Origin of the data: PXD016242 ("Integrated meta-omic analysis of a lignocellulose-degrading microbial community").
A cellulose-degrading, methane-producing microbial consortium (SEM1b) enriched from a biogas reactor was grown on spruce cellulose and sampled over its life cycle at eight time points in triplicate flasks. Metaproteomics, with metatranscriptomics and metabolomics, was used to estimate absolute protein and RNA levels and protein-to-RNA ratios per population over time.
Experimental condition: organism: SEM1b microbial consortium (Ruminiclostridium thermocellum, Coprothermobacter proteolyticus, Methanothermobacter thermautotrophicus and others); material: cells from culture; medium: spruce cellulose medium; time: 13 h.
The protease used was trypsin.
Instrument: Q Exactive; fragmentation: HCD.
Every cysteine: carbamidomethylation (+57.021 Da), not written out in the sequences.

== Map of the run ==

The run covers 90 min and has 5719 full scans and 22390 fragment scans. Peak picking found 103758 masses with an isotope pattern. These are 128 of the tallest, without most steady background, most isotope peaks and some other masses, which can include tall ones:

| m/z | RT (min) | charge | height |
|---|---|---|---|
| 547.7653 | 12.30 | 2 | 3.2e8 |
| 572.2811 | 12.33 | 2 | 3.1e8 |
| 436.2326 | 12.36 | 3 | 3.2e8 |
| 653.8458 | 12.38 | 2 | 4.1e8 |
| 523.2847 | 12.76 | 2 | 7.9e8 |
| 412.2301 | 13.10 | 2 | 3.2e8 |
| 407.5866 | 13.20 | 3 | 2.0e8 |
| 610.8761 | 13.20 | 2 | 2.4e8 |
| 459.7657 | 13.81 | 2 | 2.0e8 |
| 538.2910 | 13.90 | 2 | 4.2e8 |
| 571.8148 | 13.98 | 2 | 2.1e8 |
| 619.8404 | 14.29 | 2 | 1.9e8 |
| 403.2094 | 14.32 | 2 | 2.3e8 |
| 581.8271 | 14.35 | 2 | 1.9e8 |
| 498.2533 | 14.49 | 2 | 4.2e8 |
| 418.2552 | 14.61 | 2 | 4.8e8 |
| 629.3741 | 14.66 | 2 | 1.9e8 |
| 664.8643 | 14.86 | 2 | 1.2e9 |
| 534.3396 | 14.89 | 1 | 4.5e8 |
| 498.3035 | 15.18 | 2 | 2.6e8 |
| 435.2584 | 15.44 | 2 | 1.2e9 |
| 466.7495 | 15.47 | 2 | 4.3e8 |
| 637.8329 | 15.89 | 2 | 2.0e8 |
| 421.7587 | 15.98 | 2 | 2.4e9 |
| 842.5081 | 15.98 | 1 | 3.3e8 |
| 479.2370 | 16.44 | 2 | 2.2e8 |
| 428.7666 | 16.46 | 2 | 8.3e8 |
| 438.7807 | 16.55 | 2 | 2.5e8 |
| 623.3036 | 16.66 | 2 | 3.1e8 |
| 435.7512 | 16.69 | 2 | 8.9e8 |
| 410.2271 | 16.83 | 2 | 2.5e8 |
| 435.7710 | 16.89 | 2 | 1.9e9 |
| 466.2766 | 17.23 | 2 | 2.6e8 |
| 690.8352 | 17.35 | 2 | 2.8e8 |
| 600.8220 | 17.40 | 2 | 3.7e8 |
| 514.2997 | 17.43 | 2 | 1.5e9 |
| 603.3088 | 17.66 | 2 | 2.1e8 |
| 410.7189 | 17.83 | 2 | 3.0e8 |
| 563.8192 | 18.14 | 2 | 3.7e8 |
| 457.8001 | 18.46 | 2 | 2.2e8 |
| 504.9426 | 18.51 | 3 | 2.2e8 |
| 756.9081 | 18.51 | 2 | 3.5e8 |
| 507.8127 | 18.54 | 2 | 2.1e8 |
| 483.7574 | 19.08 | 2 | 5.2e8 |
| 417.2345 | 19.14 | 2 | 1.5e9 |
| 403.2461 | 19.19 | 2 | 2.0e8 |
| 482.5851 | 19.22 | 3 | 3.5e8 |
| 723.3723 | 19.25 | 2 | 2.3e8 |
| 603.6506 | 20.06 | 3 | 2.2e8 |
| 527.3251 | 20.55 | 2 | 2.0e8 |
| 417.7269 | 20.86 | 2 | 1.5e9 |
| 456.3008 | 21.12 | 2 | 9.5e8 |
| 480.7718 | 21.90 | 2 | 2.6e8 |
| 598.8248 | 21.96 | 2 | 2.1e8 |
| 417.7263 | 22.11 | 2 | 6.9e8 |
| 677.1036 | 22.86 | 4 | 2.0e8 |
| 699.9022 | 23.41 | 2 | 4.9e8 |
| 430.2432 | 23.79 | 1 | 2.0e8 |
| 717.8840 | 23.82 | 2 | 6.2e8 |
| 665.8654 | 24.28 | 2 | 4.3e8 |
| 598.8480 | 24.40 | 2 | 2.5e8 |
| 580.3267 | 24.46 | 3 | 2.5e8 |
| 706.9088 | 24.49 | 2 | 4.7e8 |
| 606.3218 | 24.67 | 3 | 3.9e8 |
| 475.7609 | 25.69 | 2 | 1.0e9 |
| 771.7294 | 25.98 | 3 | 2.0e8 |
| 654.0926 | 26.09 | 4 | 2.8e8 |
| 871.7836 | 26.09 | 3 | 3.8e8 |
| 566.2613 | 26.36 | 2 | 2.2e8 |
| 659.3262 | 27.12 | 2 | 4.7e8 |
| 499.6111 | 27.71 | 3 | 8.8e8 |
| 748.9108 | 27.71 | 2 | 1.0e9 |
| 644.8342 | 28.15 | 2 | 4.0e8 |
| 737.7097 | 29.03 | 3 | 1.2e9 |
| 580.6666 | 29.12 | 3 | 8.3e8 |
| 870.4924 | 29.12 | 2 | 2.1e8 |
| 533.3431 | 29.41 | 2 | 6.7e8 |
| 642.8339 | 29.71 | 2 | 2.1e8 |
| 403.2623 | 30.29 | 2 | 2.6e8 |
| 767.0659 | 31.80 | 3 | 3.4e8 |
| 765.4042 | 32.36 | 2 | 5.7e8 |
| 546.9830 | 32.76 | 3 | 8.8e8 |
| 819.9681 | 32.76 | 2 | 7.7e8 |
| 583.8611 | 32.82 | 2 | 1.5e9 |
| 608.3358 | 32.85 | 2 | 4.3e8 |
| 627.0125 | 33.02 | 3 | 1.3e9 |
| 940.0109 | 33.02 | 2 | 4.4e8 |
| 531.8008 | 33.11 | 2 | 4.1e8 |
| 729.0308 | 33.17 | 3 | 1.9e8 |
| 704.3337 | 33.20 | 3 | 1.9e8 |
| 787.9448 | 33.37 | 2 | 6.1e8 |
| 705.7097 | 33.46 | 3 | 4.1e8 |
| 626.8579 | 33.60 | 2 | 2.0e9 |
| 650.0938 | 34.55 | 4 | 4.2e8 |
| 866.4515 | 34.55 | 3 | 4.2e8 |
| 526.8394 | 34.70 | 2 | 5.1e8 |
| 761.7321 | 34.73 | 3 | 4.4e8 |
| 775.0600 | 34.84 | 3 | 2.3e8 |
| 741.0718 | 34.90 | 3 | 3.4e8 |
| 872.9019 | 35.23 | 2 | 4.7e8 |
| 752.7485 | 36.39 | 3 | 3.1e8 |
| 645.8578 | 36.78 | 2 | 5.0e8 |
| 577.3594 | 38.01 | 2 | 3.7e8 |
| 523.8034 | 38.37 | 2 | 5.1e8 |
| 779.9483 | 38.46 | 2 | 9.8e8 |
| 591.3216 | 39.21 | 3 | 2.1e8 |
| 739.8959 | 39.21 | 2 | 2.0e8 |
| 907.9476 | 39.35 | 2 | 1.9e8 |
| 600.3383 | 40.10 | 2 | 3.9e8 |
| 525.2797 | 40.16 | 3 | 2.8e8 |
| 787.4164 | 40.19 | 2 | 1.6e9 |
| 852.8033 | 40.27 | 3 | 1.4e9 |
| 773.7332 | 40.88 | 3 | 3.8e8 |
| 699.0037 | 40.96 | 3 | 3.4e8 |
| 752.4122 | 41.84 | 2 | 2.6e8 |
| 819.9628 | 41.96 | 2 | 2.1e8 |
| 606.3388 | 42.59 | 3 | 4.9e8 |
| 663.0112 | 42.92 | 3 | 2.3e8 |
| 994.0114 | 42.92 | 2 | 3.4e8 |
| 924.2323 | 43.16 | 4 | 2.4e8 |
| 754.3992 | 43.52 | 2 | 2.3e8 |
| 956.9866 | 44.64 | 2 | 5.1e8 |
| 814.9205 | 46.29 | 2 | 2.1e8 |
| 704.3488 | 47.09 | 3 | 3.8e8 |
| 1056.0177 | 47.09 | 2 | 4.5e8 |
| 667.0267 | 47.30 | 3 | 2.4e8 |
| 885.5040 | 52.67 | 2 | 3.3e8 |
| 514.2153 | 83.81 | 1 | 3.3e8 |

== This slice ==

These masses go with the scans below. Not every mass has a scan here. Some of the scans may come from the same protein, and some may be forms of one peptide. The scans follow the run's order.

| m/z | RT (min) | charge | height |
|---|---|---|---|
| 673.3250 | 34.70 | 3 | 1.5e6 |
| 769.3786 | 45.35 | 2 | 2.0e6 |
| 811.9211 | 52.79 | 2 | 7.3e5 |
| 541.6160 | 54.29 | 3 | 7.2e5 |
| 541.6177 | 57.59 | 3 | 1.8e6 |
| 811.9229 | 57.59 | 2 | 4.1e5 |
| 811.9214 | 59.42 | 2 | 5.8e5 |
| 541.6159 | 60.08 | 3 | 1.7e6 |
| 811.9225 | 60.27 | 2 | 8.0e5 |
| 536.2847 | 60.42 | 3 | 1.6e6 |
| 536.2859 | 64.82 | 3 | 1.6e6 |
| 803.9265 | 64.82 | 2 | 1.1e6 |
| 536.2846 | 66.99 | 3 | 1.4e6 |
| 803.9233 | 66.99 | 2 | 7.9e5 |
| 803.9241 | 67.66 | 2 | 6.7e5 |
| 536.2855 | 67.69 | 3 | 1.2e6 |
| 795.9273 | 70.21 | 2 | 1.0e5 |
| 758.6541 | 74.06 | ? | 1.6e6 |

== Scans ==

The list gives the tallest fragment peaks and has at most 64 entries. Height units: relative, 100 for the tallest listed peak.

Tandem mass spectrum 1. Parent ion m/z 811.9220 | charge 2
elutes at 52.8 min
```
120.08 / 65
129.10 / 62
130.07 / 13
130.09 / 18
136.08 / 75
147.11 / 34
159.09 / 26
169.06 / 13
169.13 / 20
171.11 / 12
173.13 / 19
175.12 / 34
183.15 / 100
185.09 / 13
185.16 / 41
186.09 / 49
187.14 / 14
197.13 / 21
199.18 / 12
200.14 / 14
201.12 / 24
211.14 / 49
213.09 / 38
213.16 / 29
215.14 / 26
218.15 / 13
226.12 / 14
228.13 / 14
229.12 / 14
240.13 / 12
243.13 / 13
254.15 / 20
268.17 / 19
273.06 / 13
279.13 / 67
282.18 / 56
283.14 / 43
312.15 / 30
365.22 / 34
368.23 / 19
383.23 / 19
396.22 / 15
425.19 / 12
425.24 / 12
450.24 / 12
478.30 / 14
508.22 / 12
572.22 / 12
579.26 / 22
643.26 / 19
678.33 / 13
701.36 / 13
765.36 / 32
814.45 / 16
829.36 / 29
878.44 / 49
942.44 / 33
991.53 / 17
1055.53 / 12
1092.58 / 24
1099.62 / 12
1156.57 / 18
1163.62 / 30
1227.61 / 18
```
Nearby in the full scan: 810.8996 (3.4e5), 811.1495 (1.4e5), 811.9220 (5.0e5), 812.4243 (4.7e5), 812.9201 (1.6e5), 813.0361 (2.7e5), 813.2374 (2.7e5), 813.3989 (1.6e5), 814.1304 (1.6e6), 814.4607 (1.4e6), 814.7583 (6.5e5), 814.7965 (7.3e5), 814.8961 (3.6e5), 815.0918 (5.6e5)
Ion assignments:
| m/z | ion |
|---|---|
| 147.11 | y_1 |
| 425.19 | y_3 |
| 572.22 | y_4 |
| 643.26 | y_5 |
| 829.36 | y_7 |
| 942.44 | y_8 |
| 1055.53 | y_9 |
| 1156.57 | y_10 |
| 1227.61 | y_11 |
| 186.09 | b_2 |
| 283.14 | b_3 |
| 396.22 | b_4 |
| 129.10 | y_1-H2O |
| 130.09 | y_1-NH3 |
| 508.22 | y_4-CH4SO |
| 579.26 | y_5-CH4SO |
| 678.33 | y_6-CH4SO |
| 765.36 | y_7-CH4SO |
| 878.44 | y_8-CH4SO |
| 991.53 | y_9-CH4SO |
| 1092.58 | y_10-CH4SO |
| 1163.62 | y_11-CH4SO |
| 169.06 | b_2-NH3 |
| 450.24 | b_5-NH3 |
| 368.23 | a_4 |
| 282.18 | int(PIA) |
| 383.23 | int(PIAT) |
Putative IDs:
- ANPIATILSVAM(ox)MM(ox)K, 55%
- ANPIATILSVAM(ox)M(ox)MK, 40%
Localization is not certain.
From: 3-isopropylmalate dehydrogenase (leuB, A3DHI2, Acetivibrio thermocellus)

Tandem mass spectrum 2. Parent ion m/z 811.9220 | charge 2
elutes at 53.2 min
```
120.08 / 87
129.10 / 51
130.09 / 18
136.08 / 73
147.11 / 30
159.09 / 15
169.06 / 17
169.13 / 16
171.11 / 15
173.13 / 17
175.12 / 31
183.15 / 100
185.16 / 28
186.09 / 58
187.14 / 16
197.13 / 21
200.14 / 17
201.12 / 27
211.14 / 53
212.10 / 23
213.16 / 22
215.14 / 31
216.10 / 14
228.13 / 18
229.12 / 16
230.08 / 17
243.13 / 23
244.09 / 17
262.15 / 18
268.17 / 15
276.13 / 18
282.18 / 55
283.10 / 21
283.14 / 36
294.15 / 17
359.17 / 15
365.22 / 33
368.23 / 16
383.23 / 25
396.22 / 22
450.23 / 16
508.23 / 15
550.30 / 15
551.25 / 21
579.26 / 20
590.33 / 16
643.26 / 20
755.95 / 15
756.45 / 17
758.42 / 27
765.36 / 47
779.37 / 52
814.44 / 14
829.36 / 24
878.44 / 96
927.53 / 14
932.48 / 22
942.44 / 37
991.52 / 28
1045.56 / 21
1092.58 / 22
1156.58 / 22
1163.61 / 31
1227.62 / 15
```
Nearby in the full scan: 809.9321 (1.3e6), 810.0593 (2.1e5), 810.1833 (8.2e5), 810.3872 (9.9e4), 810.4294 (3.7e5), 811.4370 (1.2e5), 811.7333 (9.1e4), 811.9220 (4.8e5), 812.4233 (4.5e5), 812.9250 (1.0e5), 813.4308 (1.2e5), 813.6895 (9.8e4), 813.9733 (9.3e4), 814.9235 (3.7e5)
Ion assignments:
| m/z | ion |
|---|---|
| 147.11 | y_1 |
| 294.15 | y_2 |
| 643.26 | y_5 |
| 829.36 | y_7 |
| 942.44 | y_8 |
| 1156.58 | y_10 |
| 1227.62 | y_11 |
| 186.09 | b_2 |
| 283.14 | b_3 |
| 396.22 | b_4 |
| 129.10 | y_1-H2O |
| 130.09 | y_1-NH3 |
| 508.23 | y_4-CH4SO |
| 579.26 | y_5-CH4SO |
| 765.36 | y_7-CH4SO |
| 1092.58 | y_10-CH4SO |
| 1163.61 | y_11-CH4SO |
| 169.06 | b_2-NH3 |
| 450.23 | b_5-NH3 |
| 550.30 | b_6-H2O |
| 368.23 | a_4 |
Putative IDs:
- ANPIATILSVAM(ox)MM(ox)K, 65%
- ANPIATILSVAMM(ox)M(ox)K, 25%
- ANPIATILSVAM(ox)M(ox)MK, 5%
Localization is not certain.
From: 3-isopropylmalate dehydrogenase (leuB, A3DHI2, Acetivibrio thermocellus)

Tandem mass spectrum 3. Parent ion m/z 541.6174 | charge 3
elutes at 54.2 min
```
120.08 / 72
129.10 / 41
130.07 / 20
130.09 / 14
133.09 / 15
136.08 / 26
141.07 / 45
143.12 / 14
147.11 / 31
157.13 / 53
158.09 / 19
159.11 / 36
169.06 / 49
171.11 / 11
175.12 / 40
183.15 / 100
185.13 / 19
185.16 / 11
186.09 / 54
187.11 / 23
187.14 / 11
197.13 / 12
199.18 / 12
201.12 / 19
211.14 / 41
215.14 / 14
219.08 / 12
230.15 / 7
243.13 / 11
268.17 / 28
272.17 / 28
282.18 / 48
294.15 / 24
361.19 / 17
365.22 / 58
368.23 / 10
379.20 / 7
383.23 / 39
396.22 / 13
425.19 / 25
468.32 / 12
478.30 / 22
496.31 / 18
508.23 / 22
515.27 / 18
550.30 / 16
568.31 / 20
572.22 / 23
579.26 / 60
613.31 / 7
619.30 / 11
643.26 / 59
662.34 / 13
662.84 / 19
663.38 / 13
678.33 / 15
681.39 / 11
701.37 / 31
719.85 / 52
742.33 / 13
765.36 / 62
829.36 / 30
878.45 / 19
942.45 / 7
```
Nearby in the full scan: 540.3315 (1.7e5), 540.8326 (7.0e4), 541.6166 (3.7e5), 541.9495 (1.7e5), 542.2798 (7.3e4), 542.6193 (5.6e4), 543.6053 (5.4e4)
Ion assignments:
| m/z | ion |
|---|---|
| 147.11 | y_1 |
| 294.15 | y_2 |
| 425.19 | y_3 |
| 572.22 | y_4 |
| 643.26 | y_5 |
| 742.33 | y_6 |
| 829.36 | y_7 |
| 942.45 | y_8 |
| 186.09 | b_2 |
| 396.22 | b_4 |
| 568.31 | b_6 |
| 681.39 | b_7 |
| 129.10 | y_1-H2O |
| 130.09 | y_1-NH3 |
| 230.15 | y_2-CH4SO |
| 361.19 | y_3-CH4SO |
| 508.23 | y_4-CH4SO |
| 579.26 | y_5-CH4SO |
| 678.33 | y_6-CH4SO |
| 765.36 | y_7-CH4SO |
| 878.45 | y_8-CH4SO |
| 662.34 | y_12-NH3²⁺ |
| 169.06 | b_2-NH3 |
| 379.20 | b_4-NH3 |
| 550.30 | b_6-H2O |
| 663.38 | b_7-H2O |
| 158.09 | a_2 |
| 368.23 | a_4 |
| 282.18 | int(PIA) |
| 383.23 | int(PIAT) |
| 496.31 | int(PIATI) |
| 662.84 | y_12-NH3²⁺ isotope |
Putative IDs:
- ANPIATILSVAM(ox)MM(ox)K, 85%
- ANPIATILSVAM(ox)M(ox)MK, 5%
- ANPIATILSVAMM(ox)M(ox)K, 5%
Localization is not certain.
From: 3-isopropylmalate dehydrogenase (leuB, A3DHI2, Acetivibrio thermocellus)

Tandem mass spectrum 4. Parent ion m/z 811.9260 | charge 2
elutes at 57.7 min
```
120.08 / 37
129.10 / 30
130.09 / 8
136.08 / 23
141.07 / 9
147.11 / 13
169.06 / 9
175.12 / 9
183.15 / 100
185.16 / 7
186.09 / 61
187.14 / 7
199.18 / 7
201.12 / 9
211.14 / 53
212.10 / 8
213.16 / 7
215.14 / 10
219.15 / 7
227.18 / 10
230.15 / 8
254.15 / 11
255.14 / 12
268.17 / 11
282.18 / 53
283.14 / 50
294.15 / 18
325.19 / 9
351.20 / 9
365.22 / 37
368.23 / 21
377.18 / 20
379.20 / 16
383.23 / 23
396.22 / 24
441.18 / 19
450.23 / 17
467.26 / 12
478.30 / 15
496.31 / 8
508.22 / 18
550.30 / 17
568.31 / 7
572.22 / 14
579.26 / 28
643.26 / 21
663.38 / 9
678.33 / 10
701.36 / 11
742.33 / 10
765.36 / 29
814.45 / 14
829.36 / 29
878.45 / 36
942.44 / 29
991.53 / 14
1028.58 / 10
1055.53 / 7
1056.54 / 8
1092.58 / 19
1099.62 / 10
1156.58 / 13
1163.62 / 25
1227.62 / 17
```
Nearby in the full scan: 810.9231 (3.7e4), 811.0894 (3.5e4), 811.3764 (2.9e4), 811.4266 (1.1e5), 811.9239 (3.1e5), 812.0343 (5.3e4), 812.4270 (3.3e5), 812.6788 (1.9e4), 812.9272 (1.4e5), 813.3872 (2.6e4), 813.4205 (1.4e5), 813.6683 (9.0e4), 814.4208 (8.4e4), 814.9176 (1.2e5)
Same neutral mass as scan 3, in a different charge state, but 3 min later. A modification may sit on another residue here, which would move the fragments between the two sites. Recurring here: scan 3's b_6, y_1, y_2, y_4, y_5, y_6, y_7 and y_8.
Ion assignments:
| m/z | ion |
|---|---|
| 147.11 | y_1 |
| 294.15 | y_2 |
| 441.18 | y_3 |
| 572.22 | y_4 |
| 643.26 | y_5 |
| 742.33 | y_6 |
| 829.36 | y_7 |
| 942.44 | y_8 |
| 1055.53 | y_9 |
| 1156.58 | y_10 |
| 1227.62 | y_11 |
| 186.09 | b_2 |
| 283.14 | b_3 |
| 396.22 | b_4 |
| 467.26 | b_5 |
| 568.31 | b_6 |
| 129.10 | y_1-H2O |
| 130.09 | y_1-NH3 |
| 230.15 | y_2-CH4SO |
| 377.18 | y_3-CH4SO |
| 508.22 | y_4-CH4SO |
| 579.26 | y_5-CH4SO |
| 678.33 | y_6-CH4SO |
| 765.36 | y_7-CH4SO |
| 878.45 | y_8-CH4SO |
| 991.53 | y_9-CH4SO |
| 1092.58 | y_10-CH4SO |
| 1163.62 | y_11-CH4SO |
| 169.06 | b_2-NH3 |
| 379.20 | b_4-NH3 |
| 450.23 | b_5-NH3 |
| 550.30 | b_6-H2O |
| 663.38 | b_7-H2O |
| 255.14 | a_3 |
| 368.23 | a_4 |
| 282.18 | int(PIA) |
| 325.19 | int(NPI) |
| 383.23 | int(PIAT) |
| 496.31 | int(PIATI) |
| 1056.54 | y_9 isotope |
Putative IDs:
- ANPIATILSVAMM(ox)M(ox)K, 85%
- ANPIATILSVAM(ox)MM(ox)K, 5%
Localization is not certain.
From: 3-isopropylmalate dehydrogenase (leuB, A3DHI2, Acetivibrio thermocellus)

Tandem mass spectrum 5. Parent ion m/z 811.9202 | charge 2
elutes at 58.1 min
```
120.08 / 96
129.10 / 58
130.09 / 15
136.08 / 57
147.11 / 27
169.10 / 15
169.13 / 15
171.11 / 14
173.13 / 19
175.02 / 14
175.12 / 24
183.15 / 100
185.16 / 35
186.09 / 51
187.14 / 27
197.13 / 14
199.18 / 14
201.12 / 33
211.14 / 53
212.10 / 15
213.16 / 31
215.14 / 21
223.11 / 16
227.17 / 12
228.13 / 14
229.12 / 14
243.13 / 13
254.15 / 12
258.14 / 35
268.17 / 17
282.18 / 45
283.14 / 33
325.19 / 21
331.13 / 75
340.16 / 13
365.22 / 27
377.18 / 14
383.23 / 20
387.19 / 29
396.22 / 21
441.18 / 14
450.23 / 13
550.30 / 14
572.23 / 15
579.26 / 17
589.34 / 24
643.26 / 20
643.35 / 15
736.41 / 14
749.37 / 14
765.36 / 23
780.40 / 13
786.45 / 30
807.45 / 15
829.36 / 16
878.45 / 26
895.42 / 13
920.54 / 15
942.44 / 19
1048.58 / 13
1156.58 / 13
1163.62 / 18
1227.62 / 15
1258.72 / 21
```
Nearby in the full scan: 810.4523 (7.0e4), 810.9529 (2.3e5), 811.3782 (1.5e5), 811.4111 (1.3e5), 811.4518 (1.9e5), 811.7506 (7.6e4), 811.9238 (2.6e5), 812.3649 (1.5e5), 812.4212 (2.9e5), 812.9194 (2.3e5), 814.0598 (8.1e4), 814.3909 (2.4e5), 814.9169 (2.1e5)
The same neutral mass as scan 3, at another charge, but 4 min later. A modification may sit on another residue here, which would move the fragments between the two sites. Shared peaks include scan 3's b_2, b_4, y_1, y_4, y_5, y_7 and y_8.
Ion assignments:
| m/z | ion |
|---|---|
| 147.11 | y_1 |
| 441.18 | y_3 |
| 572.23 | y_4 |
| 643.26 | y_5 |
| 829.36 | y_7 |
| 942.44 | y_8 |
| 1156.58 | y_10 |
| 1227.62 | y_11 |
| 186.09 | b_2 |
| 283.14 | b_3 |
| 396.22 | b_4 |
| 129.10 | y_1-H2O |
| 130.09 | y_1-NH3 |
| 377.18 | y_3-CH4SO |
| 579.26 | y_5-CH4SO |
| 765.36 | y_7-CH4SO |
| 878.45 | y_8-CH4SO |
| 1163.62 | y_11-CH4SO |
| 450.23 | b_5-NH3 |
| 550.30 | b_6-H2O |
Putative IDs:
- ANPIATILSVAMM(ox)M(ox)K, 80%
- ANPIATILSVAM(ox)M(ox)MK, 10%
- ANPIATILSVAM(ox)MM(ox)K, 10%
Localization is not certain.
From: 3-isopropylmalate dehydrogenase (leuB, A3DHI2, Acetivibrio thermocellus)

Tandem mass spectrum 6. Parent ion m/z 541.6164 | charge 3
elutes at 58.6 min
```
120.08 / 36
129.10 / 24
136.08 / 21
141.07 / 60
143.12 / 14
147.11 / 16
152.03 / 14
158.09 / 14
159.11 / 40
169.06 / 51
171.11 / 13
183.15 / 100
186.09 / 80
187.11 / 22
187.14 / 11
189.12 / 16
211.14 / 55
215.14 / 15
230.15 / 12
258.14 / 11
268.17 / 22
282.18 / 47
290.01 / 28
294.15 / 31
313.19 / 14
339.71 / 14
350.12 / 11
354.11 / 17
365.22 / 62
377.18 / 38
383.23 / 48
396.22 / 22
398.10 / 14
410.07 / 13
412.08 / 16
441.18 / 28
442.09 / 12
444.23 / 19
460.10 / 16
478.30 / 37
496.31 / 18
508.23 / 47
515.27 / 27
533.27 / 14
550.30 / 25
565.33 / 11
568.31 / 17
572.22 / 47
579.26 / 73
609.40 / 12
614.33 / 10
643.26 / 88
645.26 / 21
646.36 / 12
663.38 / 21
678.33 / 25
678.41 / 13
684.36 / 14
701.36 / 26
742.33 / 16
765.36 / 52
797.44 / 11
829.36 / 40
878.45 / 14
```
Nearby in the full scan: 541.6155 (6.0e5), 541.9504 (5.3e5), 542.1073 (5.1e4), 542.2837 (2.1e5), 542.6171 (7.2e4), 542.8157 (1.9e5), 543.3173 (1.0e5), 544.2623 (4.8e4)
The same precursor as scan 3, but 4 min later. A modification may sit on another residue here, which would move the fragments between the two sites. The peaks in common include that scan's b_4, b_6, y_1, y_2, y_4, y_5, y_6 and y_7.
Ion assignments:
| m/z | ion |
|---|---|
| 147.11 | y_1 |
| 294.15 | y_2 |
| 441.18 | y_3 |
| 572.22 | y_4 |
| 643.26 | y_5 |
| 742.33 | y_6 |
| 829.36 | y_7 |
| 186.09 | b_2 |
| 396.22 | b_4 |
| 568.31 | b_6 |
| 129.10 | y_1-H2O |
| 230.15 | y_2-CH4SO |
| 377.18 | y_3-CH4SO |
| 508.23 | y_4-CH4SO |
| 579.26 | y_5-CH4SO |
| 678.33 | y_6-CH4SO |
| 765.36 | y_7-CH4SO |
| 878.45 | y_8-CH4SO |
| 169.06 | b_2-NH3 |
| 550.30 | b_6-H2O |
| 663.38 | b_7-H2O |
| 158.09 | a_2 |
| 258.14 | int(SVA) |
| 282.18 | int(PIA) |
| 350.12 | int(AMM(ox)) |
| 383.23 | int(PIAT) |
| 496.31 | int(PIATI) |
| 609.40 | int(PIATIL) |
Putative IDs:
- ANPIATILSVAMM(ox)M(ox)K, 95%
From: 3-isopropylmalate dehydrogenase (leuB, A3DHI2, Acetivibrio thermocellus)

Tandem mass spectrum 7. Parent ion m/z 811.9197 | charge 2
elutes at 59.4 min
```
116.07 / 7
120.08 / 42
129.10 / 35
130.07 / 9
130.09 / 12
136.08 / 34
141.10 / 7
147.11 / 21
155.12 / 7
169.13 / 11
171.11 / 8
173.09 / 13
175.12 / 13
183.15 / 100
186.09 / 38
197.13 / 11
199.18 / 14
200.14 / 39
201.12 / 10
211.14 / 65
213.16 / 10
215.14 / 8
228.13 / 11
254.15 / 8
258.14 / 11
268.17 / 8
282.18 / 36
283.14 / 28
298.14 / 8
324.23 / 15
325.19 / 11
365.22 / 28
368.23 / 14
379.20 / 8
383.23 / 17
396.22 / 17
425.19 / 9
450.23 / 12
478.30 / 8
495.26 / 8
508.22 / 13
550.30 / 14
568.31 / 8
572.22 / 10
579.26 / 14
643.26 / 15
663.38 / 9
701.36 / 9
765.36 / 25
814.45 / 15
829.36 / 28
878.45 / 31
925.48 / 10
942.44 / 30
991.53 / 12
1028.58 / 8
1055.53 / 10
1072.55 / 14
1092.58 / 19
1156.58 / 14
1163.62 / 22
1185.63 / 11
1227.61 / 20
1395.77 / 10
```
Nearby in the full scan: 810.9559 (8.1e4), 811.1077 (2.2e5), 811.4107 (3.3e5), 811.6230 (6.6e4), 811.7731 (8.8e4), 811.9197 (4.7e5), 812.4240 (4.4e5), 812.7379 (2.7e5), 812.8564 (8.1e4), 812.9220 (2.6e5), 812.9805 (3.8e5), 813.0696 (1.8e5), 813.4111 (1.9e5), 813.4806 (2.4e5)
Ion assignments:
| m/z | ion |
|---|---|
| 147.11 | y_1 |
| 425.19 | y_3 |
| 572.22 | y_4 |
| 643.26 | y_5 |
| 829.36 | y_7 |
| 942.44 | y_8 |
| 1055.53 | y_9 |
| 1156.58 | y_10 |
| 1227.61 | y_11 |
| 186.09 | b_2 |
| 283.14 | b_3 |
| 396.22 | b_4 |
| 568.31 | b_6 |
| 129.10 | y_1-H2O |
| 130.09 | y_1-NH3 |
| 508.22 | y_4-CH4SO |
| 579.26 | y_5-CH4SO |
| 765.36 | y_7-CH4SO |
| 878.45 | y_8-CH4SO |
| 991.53 | y_9-CH4SO |
| 1092.58 | y_10-CH4SO |
| 1163.62 | y_11-CH4SO |
| 379.20 | b_4-NH3 |
| 450.23 | b_5-NH3 |
| 550.30 | b_6-H2O |
| 663.38 | b_7-H2O |
| 368.23 | a_4 |
| 258.14 | int(SVA) |
| 282.18 | int(PIA) |
| 325.19 | int(NPI) |
| 383.23 | int(PIAT) |
Putative IDs:
- ANPIATILSVAM(ox)MM(ox)K, 50%
- ANPIATILSVAM(ox)M(ox)MK, 50%
Localization is not certain.
From: 3-isopropylmalate dehydrogenase (leuB, A3DHI2, Acetivibrio thermocellus)

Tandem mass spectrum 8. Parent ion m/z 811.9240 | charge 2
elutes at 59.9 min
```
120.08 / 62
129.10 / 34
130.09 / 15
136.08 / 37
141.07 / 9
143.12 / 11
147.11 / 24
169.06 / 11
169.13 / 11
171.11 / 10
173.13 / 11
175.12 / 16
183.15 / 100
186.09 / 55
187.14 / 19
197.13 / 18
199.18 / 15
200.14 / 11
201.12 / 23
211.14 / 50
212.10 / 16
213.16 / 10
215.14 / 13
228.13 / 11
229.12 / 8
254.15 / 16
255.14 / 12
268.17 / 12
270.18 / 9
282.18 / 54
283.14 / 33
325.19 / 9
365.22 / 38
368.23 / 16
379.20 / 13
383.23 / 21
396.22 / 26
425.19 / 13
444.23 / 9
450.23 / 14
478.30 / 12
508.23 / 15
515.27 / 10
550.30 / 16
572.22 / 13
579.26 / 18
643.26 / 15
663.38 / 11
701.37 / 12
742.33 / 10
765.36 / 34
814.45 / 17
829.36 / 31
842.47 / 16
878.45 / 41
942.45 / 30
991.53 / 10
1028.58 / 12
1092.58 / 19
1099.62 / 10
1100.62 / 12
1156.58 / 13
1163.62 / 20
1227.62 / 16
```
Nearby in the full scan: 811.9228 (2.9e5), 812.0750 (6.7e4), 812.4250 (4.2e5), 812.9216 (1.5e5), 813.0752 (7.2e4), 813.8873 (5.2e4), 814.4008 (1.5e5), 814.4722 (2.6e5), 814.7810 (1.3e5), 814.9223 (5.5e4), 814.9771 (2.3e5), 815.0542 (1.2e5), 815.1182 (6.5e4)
Same neutral mass as scan 3, at another charge, but 6 min later. Recurring here: scan 3's b_4, y_1, y_3, y_4, y_5, y_6, y_7 and y_8.
Ion assignments:
| m/z | ion |
|---|---|
| 147.11 | y_1 |
| 425.19 | y_3 |
| 572.22 | y_4 |
| 643.26 | y_5 |
| 742.33 | y_6 |
| 829.36 | y_7 |
| 942.45 | y_8 |
| 1156.58 | y_10 |
| 1227.62 | y_11 |
| 186.09 | b_2 |
| 283.14 | b_3 |
| 396.22 | b_4 |
| 129.10 | y_1-H2O |
| 130.09 | y_1-NH3 |
| 508.23 | y_4-CH4SO |
| 579.26 | y_5-CH4SO |
| 765.36 | y_7-CH4SO |
| 878.45 | y_8-CH4SO |
| 991.53 | y_9-CH4SO |
| 1092.58 | y_10-CH4SO |
| 1163.62 | y_11-CH4SO |
| 169.06 | b_2-NH3 |
| 379.20 | b_4-NH3 |
| 450.23 | b_5-NH3 |
| 550.30 | b_6-H2O |
| 663.38 | b_7-H2O |
| 255.14 | a_3 |
| 368.23 | a_4 |
| 282.18 | int(PIA) |
| 325.19 | int(NPI) |
| 383.23 | int(PIAT) |
Putative IDs:
- ANPIATILSVAM(ox)MM(ox)K, 50%
- ANPIATILSVAM(ox)M(ox)MK, 45%
Localization is not certain.
From: 3-isopropylmalate dehydrogenase (leuB, A3DHI2, Acetivibrio thermocellus)

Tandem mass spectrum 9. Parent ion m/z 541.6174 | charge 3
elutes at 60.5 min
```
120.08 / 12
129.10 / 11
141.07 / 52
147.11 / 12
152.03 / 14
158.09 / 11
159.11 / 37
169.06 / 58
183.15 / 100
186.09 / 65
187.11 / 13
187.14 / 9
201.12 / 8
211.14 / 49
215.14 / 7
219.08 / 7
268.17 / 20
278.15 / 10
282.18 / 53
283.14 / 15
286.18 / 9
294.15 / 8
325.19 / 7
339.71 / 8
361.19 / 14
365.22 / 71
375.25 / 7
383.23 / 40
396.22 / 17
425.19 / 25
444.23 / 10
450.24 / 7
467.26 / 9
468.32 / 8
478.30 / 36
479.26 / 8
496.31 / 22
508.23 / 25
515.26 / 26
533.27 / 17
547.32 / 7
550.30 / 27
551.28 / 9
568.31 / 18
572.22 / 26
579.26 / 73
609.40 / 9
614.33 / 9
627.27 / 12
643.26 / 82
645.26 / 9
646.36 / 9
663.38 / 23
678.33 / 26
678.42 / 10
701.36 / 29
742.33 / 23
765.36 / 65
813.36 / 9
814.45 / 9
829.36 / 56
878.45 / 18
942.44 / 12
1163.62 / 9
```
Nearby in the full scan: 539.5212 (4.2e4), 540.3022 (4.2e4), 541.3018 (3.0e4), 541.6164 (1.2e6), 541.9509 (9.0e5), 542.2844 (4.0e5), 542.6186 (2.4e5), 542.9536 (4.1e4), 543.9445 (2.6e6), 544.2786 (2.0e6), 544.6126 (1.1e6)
Ion assignments:
| m/z | ion |
|---|---|
| 147.11 | y_1 |
| 278.15 | y_2 |
| 425.19 | y_3 |
| 572.22 | y_4 |
| 643.26 | y_5 |
| 742.33 | y_6 |
| 829.36 | y_7 |
| 942.44 | y_8 |
| 186.09 | b_2 |
| 283.14 | b_3 |
| 396.22 | b_4 |
| 467.26 | b_5 |
| 568.31 | b_6 |
| 129.10 | y_1-H2O |
| 361.19 | y_3-CH4SO |
| 508.23 | y_4-CH4SO |
| 579.26 | y_5-CH4SO |
| 678.33 | y_6-CH4SO |
| 765.36 | y_7-CH4SO |
| 878.45 | y_8-CH4SO |
| 1163.62 | y_11-CH4SO |
| 169.06 | b_2-NH3 |
| 450.24 | b_5-NH3 |
| 550.30 | b_6-H2O |
| 551.28 | b_6-NH3 |
| 663.38 | b_7-H2O |
| 158.09 | a_2 |
| 268.17 | int(IAT-H2O) |
| 282.18 | int(PIA) |
| 286.18 | int(IAT) |
| 325.19 | int(NPI) |
| 383.23 | int(PIAT) |
| 496.31 | int(PIATI) |
| 609.40 | int(PIATIL) |
Putative IDs:
- ANPIATILSVAM(ox)M(ox)MK, 50%
- ANPIATILSVAM(ox)MM(ox)K, 45%
Localization is not certain.
From: 3-isopropylmalate dehydrogenase (leuB, A3DHI2, Acetivibrio thermocellus)

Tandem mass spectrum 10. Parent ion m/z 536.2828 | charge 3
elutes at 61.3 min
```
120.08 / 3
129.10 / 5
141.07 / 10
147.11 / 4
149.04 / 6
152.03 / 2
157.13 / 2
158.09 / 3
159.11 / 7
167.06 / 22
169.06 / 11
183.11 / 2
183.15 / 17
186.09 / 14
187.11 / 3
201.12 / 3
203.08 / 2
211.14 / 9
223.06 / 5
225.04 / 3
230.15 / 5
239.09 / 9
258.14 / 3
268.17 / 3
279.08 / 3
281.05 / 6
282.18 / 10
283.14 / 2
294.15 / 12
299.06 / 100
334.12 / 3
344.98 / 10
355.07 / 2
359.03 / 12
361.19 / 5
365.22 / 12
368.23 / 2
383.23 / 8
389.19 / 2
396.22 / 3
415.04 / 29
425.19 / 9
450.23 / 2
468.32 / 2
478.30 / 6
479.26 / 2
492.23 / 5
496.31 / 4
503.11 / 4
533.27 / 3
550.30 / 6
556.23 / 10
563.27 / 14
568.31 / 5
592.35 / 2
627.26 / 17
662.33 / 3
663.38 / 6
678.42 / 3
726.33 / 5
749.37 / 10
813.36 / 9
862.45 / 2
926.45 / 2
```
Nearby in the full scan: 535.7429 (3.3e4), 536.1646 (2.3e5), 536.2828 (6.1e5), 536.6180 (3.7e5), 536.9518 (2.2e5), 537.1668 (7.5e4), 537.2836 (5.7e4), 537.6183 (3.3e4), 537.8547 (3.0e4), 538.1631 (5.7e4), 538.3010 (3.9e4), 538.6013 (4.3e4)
Relative to scan 6, the neutral mass is about 16.00 Da lighter. The peaks in common include that scan's b_2, b_4, b_6, y_1 and y_2. Moved by the same mass: scan 6's y_3 to 425.19, y_4 to 556.23, y_5 to 627.26, y_6 to 726.33, y_7 to 813.36.
Ion assignments:
| m/z | ion |
|---|---|
| 147.11 | y_1 |
| 294.15 | y_2 |
| 425.19 | y_3 |
| 556.23 | y_4 |
| 627.26 | y_5 |
| 726.33 | y_6 |
| 813.36 | y_7 |
| 926.45 | y_8 |
| 186.09 | b_2 |
| 283.14 | b_3 |
| 396.22 | b_4 |
| 568.31 | b_6 |
| 129.10 | y_1-H2O |
| 230.15 | y_2-CH4SO |
| 361.19 | y_3-CH4SO |
| 492.23 | y_4-CH4SO |
| 563.27 | y_5-CH4SO |
| 662.33 | y_6-CH4SO |
| 749.37 | y_7-CH4SO |
| 862.45 | y_8-CH4SO |
| 169.06 | b_2-NH3 |
| 450.23 | b_5-NH3 |
| 550.30 | b_6-H2O |
| 663.38 | b_7-H2O |
| 158.09 | a_2 |
| 368.23 | a_4 |
| 258.14 | int(SVA) |
| 282.18 | int(PIA) |
| 334.12 | int(AMM) |
| 383.23 | int(PIAT) |
| 389.19 | int(SVAM) |
| 496.31 | int(PIATI) |
Putative IDs:
- ANPIATILSVAMMM(ox)K, 95%
From: 3-isopropylmalate dehydrogenase (leuB, A3DHI2, Acetivibrio thermocellus)

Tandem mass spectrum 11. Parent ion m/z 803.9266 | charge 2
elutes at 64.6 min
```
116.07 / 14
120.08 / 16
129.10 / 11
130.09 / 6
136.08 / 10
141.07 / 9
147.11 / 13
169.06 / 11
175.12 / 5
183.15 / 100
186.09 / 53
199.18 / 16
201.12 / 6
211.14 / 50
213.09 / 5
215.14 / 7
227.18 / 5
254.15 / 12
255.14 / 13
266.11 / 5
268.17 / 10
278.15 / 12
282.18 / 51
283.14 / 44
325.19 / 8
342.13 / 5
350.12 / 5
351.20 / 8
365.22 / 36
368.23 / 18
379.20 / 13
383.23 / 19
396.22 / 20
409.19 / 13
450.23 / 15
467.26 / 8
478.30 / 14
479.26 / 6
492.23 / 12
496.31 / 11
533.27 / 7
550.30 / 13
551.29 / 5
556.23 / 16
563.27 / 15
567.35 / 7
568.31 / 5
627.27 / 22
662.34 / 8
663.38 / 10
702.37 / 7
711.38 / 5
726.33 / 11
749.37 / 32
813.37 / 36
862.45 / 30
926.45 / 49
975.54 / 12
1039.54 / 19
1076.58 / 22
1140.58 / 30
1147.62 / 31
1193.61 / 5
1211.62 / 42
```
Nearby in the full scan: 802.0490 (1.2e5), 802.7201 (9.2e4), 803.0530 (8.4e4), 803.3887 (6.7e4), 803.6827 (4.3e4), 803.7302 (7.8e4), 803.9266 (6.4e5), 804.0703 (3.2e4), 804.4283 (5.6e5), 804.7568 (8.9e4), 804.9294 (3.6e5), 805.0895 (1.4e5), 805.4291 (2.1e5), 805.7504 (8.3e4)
Same neutral mass as scan 10, in a different charge state, but 3 min later. A modification may sit on another residue here, which would move the fragments between the two sites. Recurring here: scan 10's b_4, b_6, y_1, y_4, y_5, y_6, y_7 and y_8.
Ion assignments:
| m/z | ion |
|---|---|
| 147.11 | y_1 |
| 278.15 | y_2 |
| 409.19 | y_3 |
| 556.23 | y_4 |
| 627.27 | y_5 |
| 726.33 | y_6 |
| 813.37 | y_7 |
| 926.45 | y_8 |
| 1039.54 | y_9 |
| 1140.58 | y_10 |
| 1211.62 | y_11 |
| 711.38 | y_13²⁺ |
| 186.09 | b_2 |
| 283.14 | b_3 |
| 396.22 | b_4 |
| 467.26 | b_5 |
| 568.31 | b_6 |
| 129.10 | y_1-H2O |
| 130.09 | y_1-NH3 |
| 492.23 | y_4-CH4SO |
| 563.27 | y_5-CH4SO |
| 662.34 | y_6-CH4SO |
| 749.37 | y_7-CH4SO |
| 862.45 | y_8-CH4SO |
| 975.54 | y_9-CH4SO |
| 1076.58 | y_10-CH4SO |
| 1147.62 | y_11-CH4SO |
| 1193.61 | y_11-H2O |
| 702.37 | y_13-H2O²⁺ |
| 169.06 | b_2-NH3 |
| 266.11 | b_3-NH3 |
| 379.20 | b_4-NH3 |
| 450.23 | b_5-NH3 |
| 550.30 | b_6-H2O |
| 551.29 | b_6-NH3 |
| 663.38 | b_7-H2O |
| 255.14 | a_3 |
| 368.23 | a_4 |
| 183.15 | int(PI-CO) |
| 199.18 | int(IL-CO) |
| 201.12 | int(LS) |
| 211.14 | int(PI) |
| 215.14 | int(TI) |
| 227.18 | int(IL) |
| 282.18 | int(PIA) |
| 325.19 | int(NPI) |
| 350.12 | int(AM(ox)M) |
| 383.23 | int(PIAT) |
| 496.31 | int(PIATI) |
Putative IDs:
- ANPIATILSVAM(ox)MMK, 95%
From: 3-isopropylmalate dehydrogenase (leuB, A3DHI2, Acetivibrio thermocellus)

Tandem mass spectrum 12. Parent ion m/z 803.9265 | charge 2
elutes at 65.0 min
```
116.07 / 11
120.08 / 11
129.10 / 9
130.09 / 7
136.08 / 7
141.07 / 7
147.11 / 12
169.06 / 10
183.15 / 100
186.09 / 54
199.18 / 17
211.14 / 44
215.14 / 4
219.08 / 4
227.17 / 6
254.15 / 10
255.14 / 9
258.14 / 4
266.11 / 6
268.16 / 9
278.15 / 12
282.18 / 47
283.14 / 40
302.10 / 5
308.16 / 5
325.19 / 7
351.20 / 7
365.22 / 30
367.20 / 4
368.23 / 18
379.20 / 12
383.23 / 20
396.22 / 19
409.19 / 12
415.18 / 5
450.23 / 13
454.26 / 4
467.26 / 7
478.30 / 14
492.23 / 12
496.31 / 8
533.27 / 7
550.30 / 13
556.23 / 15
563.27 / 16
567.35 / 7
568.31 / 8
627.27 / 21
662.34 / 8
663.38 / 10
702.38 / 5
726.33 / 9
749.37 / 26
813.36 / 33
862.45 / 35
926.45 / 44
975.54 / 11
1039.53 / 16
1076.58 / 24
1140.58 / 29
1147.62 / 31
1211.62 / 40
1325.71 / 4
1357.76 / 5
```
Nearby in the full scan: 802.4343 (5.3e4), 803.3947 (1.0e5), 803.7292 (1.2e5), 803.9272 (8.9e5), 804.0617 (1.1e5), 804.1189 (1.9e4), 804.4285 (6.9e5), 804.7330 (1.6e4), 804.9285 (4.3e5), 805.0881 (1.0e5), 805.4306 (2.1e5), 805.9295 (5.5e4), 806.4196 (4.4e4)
Same precursor as scan 11 and at about the same time. The peaks in common include that scan's y_4, y_5, y_6, y_7, y_8, y_9, y_10 and y_11.
Ion assignments:
| m/z | ion |
|---|---|
| 147.11 | y_1 |
| 278.15 | y_2 |
| 409.19 | y_3 |
| 556.23 | y_4 |
| 627.27 | y_5 |
| 726.33 | y_6 |
| 813.36 | y_7 |
| 926.45 | y_8 |
| 1039.53 | y_9 |
| 1140.58 | y_10 |
| 1211.62 | y_11 |
| 186.09 | b_2 |
| 283.14 | b_3 |
| 396.22 | b_4 |
| 467.26 | b_5 |
| 568.31 | b_6 |
| 129.10 | y_1-H2O |
| 130.09 | y_1-NH3 |
| 492.23 | y_4-CH4SO |
| 563.27 | y_5-CH4SO |
| 662.34 | y_6-CH4SO |
| 749.37 | y_7-CH4SO |
| 862.45 | y_8-CH4SO |
| 975.54 | y_9-CH4SO |
| 1076.58 | y_10-CH4SO |
| 1147.62 | y_11-CH4SO |
| 1357.76 | y_13-CH4SO |
| 702.38 | y_13-H2O²⁺ |
| 169.06 | b_2-NH3 |
| 266.11 | b_3-NH3 |
| 379.20 | b_4-NH3 |
| 450.23 | b_5-NH3 |
| 550.30 | b_6-H2O |
| 663.38 | b_7-H2O |
| 255.14 | a_3 |
| 368.23 | a_4 |
| 183.15 | int(PI-CO) |
| 199.18 | int(IL-CO) |
| 211.14 | int(PI) |
| 215.14 | int(TI) |
| 219.08 | int(AM(ox)) |
| 227.17 | int(IL) |
| 258.14 | int(SVA) |
| 282.18 | int(PIA) |
| 325.19 | int(NPI) |
| 383.23 | int(PIAT) |
| 496.31 | int(PIATI) |
Putative IDs:
- ANPIATILSVAM(ox)MMK, 95%
- ANPIATILSVAMM(ox)MK, 5%
Localization is not certain.
From: 3-isopropylmalate dehydrogenase (leuB, A3DHI2, Acetivibrio thermocellus)

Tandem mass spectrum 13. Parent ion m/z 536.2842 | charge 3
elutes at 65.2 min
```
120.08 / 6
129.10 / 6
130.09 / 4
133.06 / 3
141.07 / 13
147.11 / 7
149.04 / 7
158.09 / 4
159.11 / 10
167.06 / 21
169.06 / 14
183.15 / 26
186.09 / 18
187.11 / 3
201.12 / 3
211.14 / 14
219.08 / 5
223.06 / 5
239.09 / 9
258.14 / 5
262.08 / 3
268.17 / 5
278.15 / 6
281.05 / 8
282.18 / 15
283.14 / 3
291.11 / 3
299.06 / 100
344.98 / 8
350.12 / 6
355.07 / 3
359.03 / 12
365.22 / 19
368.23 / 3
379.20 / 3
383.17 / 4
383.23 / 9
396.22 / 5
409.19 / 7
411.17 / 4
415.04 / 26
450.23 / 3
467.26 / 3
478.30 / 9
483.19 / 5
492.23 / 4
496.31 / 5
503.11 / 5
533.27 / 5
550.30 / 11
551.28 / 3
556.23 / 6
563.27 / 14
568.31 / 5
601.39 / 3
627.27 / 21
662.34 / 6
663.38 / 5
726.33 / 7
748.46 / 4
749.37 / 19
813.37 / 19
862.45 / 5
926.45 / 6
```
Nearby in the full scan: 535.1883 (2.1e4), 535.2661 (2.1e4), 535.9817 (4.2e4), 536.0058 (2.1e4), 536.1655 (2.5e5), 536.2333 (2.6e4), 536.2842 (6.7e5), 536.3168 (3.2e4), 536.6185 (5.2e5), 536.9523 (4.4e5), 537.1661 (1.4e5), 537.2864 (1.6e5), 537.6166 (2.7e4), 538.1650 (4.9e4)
Same precursor as scan 10, but 4 min later. A modification may sit on another residue here, which would move the fragments between the two sites. The peaks in common include that scan's b_4, b_6, y_1, y_4, y_5, y_6, y_7 and y_8.
Ion assignments:
| m/z | ion |
|---|---|
| 147.11 | y_1 |
| 278.15 | y_2 |
| 409.19 | y_3 |
| 556.23 | y_4 |
| 627.27 | y_5 |
| 726.33 | y_6 |
| 813.37 | y_7 |
| 926.45 | y_8 |
| 186.09 | b_2 |
| 283.14 | b_3 |
| 396.22 | b_4 |
| 467.26 | b_5 |
| 568.31 | b_6 |
| 129.10 | y_1-H2O |
| 130.09 | y_1-NH3 |
| 492.23 | y_4-CH4SO |
| 563.27 | y_5-CH4SO |
| 662.34 | y_6-CH4SO |
| 749.37 | y_7-CH4SO |
| 862.45 | y_8-CH4SO |
| 169.06 | b_2-NH3 |
| 379.20 | b_4-NH3 |
| 450.23 | b_5-NH3 |
| 550.30 | b_6-H2O |
| 551.28 | b_6-NH3 |
| 663.38 | b_7-H2O |
| 158.09 | a_2 |
| 368.23 | a_4 |
| 258.14 | int(SVA) |
| 282.18 | int(PIA) |
| 350.12 | int(AM(ox)M) |
| 383.23 | int(PIAT) |
| 496.31 | int(PIATI) |
Putative IDs:
- ANPIATILSVAM(ox)MMK, 95%
From: 3-isopropylmalate dehydrogenase (leuB, A3DHI2, Acetivibrio thermocellus)

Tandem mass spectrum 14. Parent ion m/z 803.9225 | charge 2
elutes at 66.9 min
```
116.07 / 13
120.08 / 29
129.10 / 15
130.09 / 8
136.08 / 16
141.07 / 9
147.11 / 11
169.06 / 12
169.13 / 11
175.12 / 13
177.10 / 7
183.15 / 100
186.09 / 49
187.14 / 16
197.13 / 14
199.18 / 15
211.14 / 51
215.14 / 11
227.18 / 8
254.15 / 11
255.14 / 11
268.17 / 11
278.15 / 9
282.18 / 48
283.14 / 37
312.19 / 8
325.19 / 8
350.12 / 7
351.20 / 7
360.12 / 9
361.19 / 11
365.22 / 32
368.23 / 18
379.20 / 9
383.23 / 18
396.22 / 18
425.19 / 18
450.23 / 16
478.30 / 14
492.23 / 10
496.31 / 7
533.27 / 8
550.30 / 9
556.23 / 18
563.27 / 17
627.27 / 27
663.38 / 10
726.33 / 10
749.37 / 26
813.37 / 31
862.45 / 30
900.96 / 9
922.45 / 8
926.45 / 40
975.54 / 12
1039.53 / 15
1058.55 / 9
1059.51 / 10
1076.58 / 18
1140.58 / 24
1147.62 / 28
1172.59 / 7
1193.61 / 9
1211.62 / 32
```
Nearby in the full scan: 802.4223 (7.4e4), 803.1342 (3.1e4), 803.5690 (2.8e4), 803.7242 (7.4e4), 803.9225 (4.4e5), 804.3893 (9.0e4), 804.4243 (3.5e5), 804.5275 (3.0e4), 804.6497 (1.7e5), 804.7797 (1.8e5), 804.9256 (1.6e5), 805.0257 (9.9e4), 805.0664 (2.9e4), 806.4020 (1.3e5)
Same neutral mass as scan 13, at another charge, but 2 min later. A modification may sit on another residue here, which would move the fragments between the two sites. Shared peaks include scan 13's b_4, y_1, y_2, y_4, y_5, y_6, y_7 and y_8.
Ion assignments:
| m/z | ion |
|---|---|
| 147.11 | y_1 |
| 278.15 | y_2 |
| 425.19 | y_3 |
| 556.23 | y_4 |
| 627.27 | y_5 |
| 726.33 | y_6 |
| 813.37 | y_7 |
| 926.45 | y_8 |
| 1039.53 | y_9 |
| 1140.58 | y_10 |
| 1211.62 | y_11 |
| 186.09 | b_2 |
| 283.14 | b_3 |
| 396.22 | b_4 |
| 129.10 | y_1-H2O |
| 130.09 | y_1-NH3 |
| 361.19 | y_3-CH4SO |
| 492.23 | y_4-CH4SO |
| 563.27 | y_5-CH4SO |
| 749.37 | y_7-CH4SO |
| 862.45 | y_8-CH4SO |
| 975.54 | y_9-CH4SO |
| 1076.58 | y_10-CH4SO |
| 1147.62 | y_11-CH4SO |
| 1193.61 | y_11-H2O |
| 169.06 | b_2-NH3 |
| 379.20 | b_4-NH3 |
| 450.23 | b_5-NH3 |
| 550.30 | b_6-H2O |
| 663.38 | b_7-H2O |
| 255.14 | a_3 |
| 368.23 | a_4 |
| 282.18 | int(PIA) |
| 325.19 | int(NPI) |
| 350.12 | int(AMM(ox)) |
| 383.23 | int(PIAT) |
| 496.31 | int(PIATI) |
Putative IDs:
- ANPIATILSVAMM(ox)MK, 85%
- ANPIATILSVAMMM(ox)K, 5%
Localization is not certain.
From: 3-isopropylmalate dehydrogenase (leuB, A3DHI2, Acetivibrio thermocellus)

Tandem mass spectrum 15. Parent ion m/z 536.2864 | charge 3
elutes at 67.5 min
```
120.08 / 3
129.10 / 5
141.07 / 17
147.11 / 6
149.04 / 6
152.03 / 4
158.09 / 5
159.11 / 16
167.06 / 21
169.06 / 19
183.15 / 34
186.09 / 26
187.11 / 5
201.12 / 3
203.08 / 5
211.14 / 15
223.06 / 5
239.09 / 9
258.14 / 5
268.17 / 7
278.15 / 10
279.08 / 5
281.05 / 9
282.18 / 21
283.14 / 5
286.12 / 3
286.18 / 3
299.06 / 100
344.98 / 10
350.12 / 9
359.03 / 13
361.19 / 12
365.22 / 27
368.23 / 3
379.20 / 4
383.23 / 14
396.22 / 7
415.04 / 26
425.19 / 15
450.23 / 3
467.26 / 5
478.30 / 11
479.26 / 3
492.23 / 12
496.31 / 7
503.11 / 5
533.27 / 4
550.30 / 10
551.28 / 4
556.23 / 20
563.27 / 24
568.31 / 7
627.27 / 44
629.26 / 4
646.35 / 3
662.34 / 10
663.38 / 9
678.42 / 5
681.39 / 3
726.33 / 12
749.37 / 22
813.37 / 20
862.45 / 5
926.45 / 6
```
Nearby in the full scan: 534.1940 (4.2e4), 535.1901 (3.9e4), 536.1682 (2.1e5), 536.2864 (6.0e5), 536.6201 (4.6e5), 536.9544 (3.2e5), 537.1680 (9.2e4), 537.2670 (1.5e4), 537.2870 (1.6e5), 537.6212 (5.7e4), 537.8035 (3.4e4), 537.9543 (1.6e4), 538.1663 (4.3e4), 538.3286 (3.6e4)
The same neutral mass as scan 12, at another charge, but 3 min later. A modification may sit on another residue here, which would move the fragments between the two sites. The peaks in common include that scan's b_6, y_1, y_2, y_4, y_5, y_6, y_7 and y_8.
Ion assignments:
| m/z | ion |
|---|---|
| 147.11 | y_1 |
| 278.15 | y_2 |
| 425.19 | y_3 |
| 556.23 | y_4 |
| 627.27 | y_5 |
| 726.33 | y_6 |
| 813.37 | y_7 |
| 926.45 | y_8 |
| 186.09 | b_2 |
| 283.14 | b_3 |
| 396.22 | b_4 |
| 467.26 | b_5 |
| 568.31 | b_6 |
| 681.39 | b_7 |
| 129.10 | y_1-H2O |
| 361.19 | y_3-CH4SO |
| 492.23 | y_4-CH4SO |
| 563.27 | y_5-CH4SO |
| 662.34 | y_6-CH4SO |
| 749.37 | y_7-CH4SO |
| 862.45 | y_8-CH4SO |
| 169.06 | b_2-NH3 |
| 379.20 | b_4-NH3 |
| 450.23 | b_5-NH3 |
| 550.30 | b_6-H2O |
| 551.28 | b_6-NH3 |
| 663.38 | b_7-H2O |
| 158.09 | a_2 |
| 368.23 | a_4 |
| 258.14 | int(SVA) |
| 268.17 | int(IAT-H2O) |
| 282.18 | int(PIA) |
| 286.18 | int(IAT) |
| 350.12 | int(AMM(ox)) |
| 383.23 | int(PIAT) |
| 496.31 | int(PIATI) |
Putative IDs:
- ANPIATILSVAMM(ox)MK, 90%
From: 3-isopropylmalate dehydrogenase (leuB, A3DHI2, Acetivibrio thermocellus)

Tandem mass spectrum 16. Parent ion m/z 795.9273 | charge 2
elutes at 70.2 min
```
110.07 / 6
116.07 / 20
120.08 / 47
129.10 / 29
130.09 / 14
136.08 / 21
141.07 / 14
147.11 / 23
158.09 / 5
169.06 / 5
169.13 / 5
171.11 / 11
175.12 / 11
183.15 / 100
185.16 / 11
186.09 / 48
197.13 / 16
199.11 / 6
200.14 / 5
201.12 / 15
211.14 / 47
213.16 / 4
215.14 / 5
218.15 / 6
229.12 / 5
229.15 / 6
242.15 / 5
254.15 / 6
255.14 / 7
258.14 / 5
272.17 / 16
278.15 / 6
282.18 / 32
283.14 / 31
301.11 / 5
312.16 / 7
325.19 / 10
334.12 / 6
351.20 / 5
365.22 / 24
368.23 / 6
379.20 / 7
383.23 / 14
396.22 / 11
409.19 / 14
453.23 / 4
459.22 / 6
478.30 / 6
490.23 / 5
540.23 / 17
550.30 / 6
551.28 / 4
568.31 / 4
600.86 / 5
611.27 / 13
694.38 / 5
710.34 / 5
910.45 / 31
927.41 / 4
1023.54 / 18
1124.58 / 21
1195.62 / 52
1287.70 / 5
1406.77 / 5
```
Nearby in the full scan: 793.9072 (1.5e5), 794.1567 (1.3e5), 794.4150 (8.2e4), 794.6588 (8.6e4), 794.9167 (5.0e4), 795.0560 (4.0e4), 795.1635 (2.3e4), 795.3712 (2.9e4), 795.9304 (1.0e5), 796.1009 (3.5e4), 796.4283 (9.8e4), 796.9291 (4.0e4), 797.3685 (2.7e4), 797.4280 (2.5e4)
Relative to scan 10, this peptide measures about 15.99 Da lighter. The peaks in common include that scan's b_2, b_3, b_4, b_6 and y_1. Shifted by that mass: that scan's y_3 to 409.19, y_4 to 540.23, y_5 to 611.27, y_6 to 710.34, y_8 to 910.45.
Ion assignments:
| m/z | ion |
|---|---|
| 147.11 | y_1 |
| 278.15 | y_2 |
| 409.19 | y_3 |
| 540.23 | y_4 |
| 611.27 | y_5 |
| 710.34 | y_6 |
| 910.45 | y_8 |
| 1023.54 | y_9 |
| 1124.58 | y_10 |
| 1195.62 | y_11 |
| 186.09 | b_2 |
| 283.14 | b_3 |
| 396.22 | b_4 |
| 568.31 | b_6 |
| 129.10 | y_1-H2O |
| 130.09 | y_1-NH3 |
| 694.38 | y_13-H2O²⁺ |
| 169.06 | b_2-NH3 |
| 379.20 | b_4-NH3 |
| 550.30 | b_6-H2O |
| 551.28 | b_6-NH3 |
| 158.09 | a_2 |
| 255.14 | a_3 |
| 368.23 | a_4 |
| 258.14 | int(SVA) |
| 282.18 | int(PIA) |
| 325.19 | int(NPI) |
| 334.12 | int(AMM) |
| 383.23 | int(PIAT) |
Putative IDs:
- ANPIATILSVAMMMK, 99%
From: 3-isopropylmalate dehydrogenase (leuB, A3DHI2, Acetivibrio thermocellus)

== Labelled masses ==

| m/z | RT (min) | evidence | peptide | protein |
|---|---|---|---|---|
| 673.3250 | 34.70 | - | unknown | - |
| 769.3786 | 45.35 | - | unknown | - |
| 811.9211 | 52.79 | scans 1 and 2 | ANPIATILSVAM(ox)MM(ox)K (site uncertain) | leuB |
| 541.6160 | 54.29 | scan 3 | ANPIATILSVAM(ox)MM(ox)K (site uncertain) | leuB |
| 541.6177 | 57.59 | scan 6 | ANPIATILSVAMM(ox)M(ox)K | leuB |
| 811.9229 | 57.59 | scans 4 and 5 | ANPIATILSVAMM(ox)M(ox)K (site uncertain) | leuB |
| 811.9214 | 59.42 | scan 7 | ANPIATILSVAM(ox)MM(ox)K (site uncertain) | leuB |
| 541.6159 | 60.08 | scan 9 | ANPIATILSVAM(ox)M(ox)MK (site uncertain) | leuB |
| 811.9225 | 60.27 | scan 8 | ANPIATILSVAM(ox)MM(ox)K (site uncertain) | leuB |
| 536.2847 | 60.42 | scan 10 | ANPIATILSVAMMM(ox)K | leuB |
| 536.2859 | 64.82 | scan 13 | ANPIATILSVAM(ox)MMK | leuB |
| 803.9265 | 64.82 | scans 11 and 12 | ANPIATILSVAM(ox)MMK | leuB |
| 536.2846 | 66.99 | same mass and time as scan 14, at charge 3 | ANPIATILSVAMM(ox)MK (site uncertain) | leuB |
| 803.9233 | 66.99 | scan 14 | ANPIATILSVAMM(ox)MK (site uncertain) | leuB |
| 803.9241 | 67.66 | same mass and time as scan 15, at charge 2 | ANPIATILSVAMM(ox)MK | leuB |
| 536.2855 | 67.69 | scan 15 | ANPIATILSVAMM(ox)MK | leuB |
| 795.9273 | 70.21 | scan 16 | ANPIATILSVAMMMK | leuB |
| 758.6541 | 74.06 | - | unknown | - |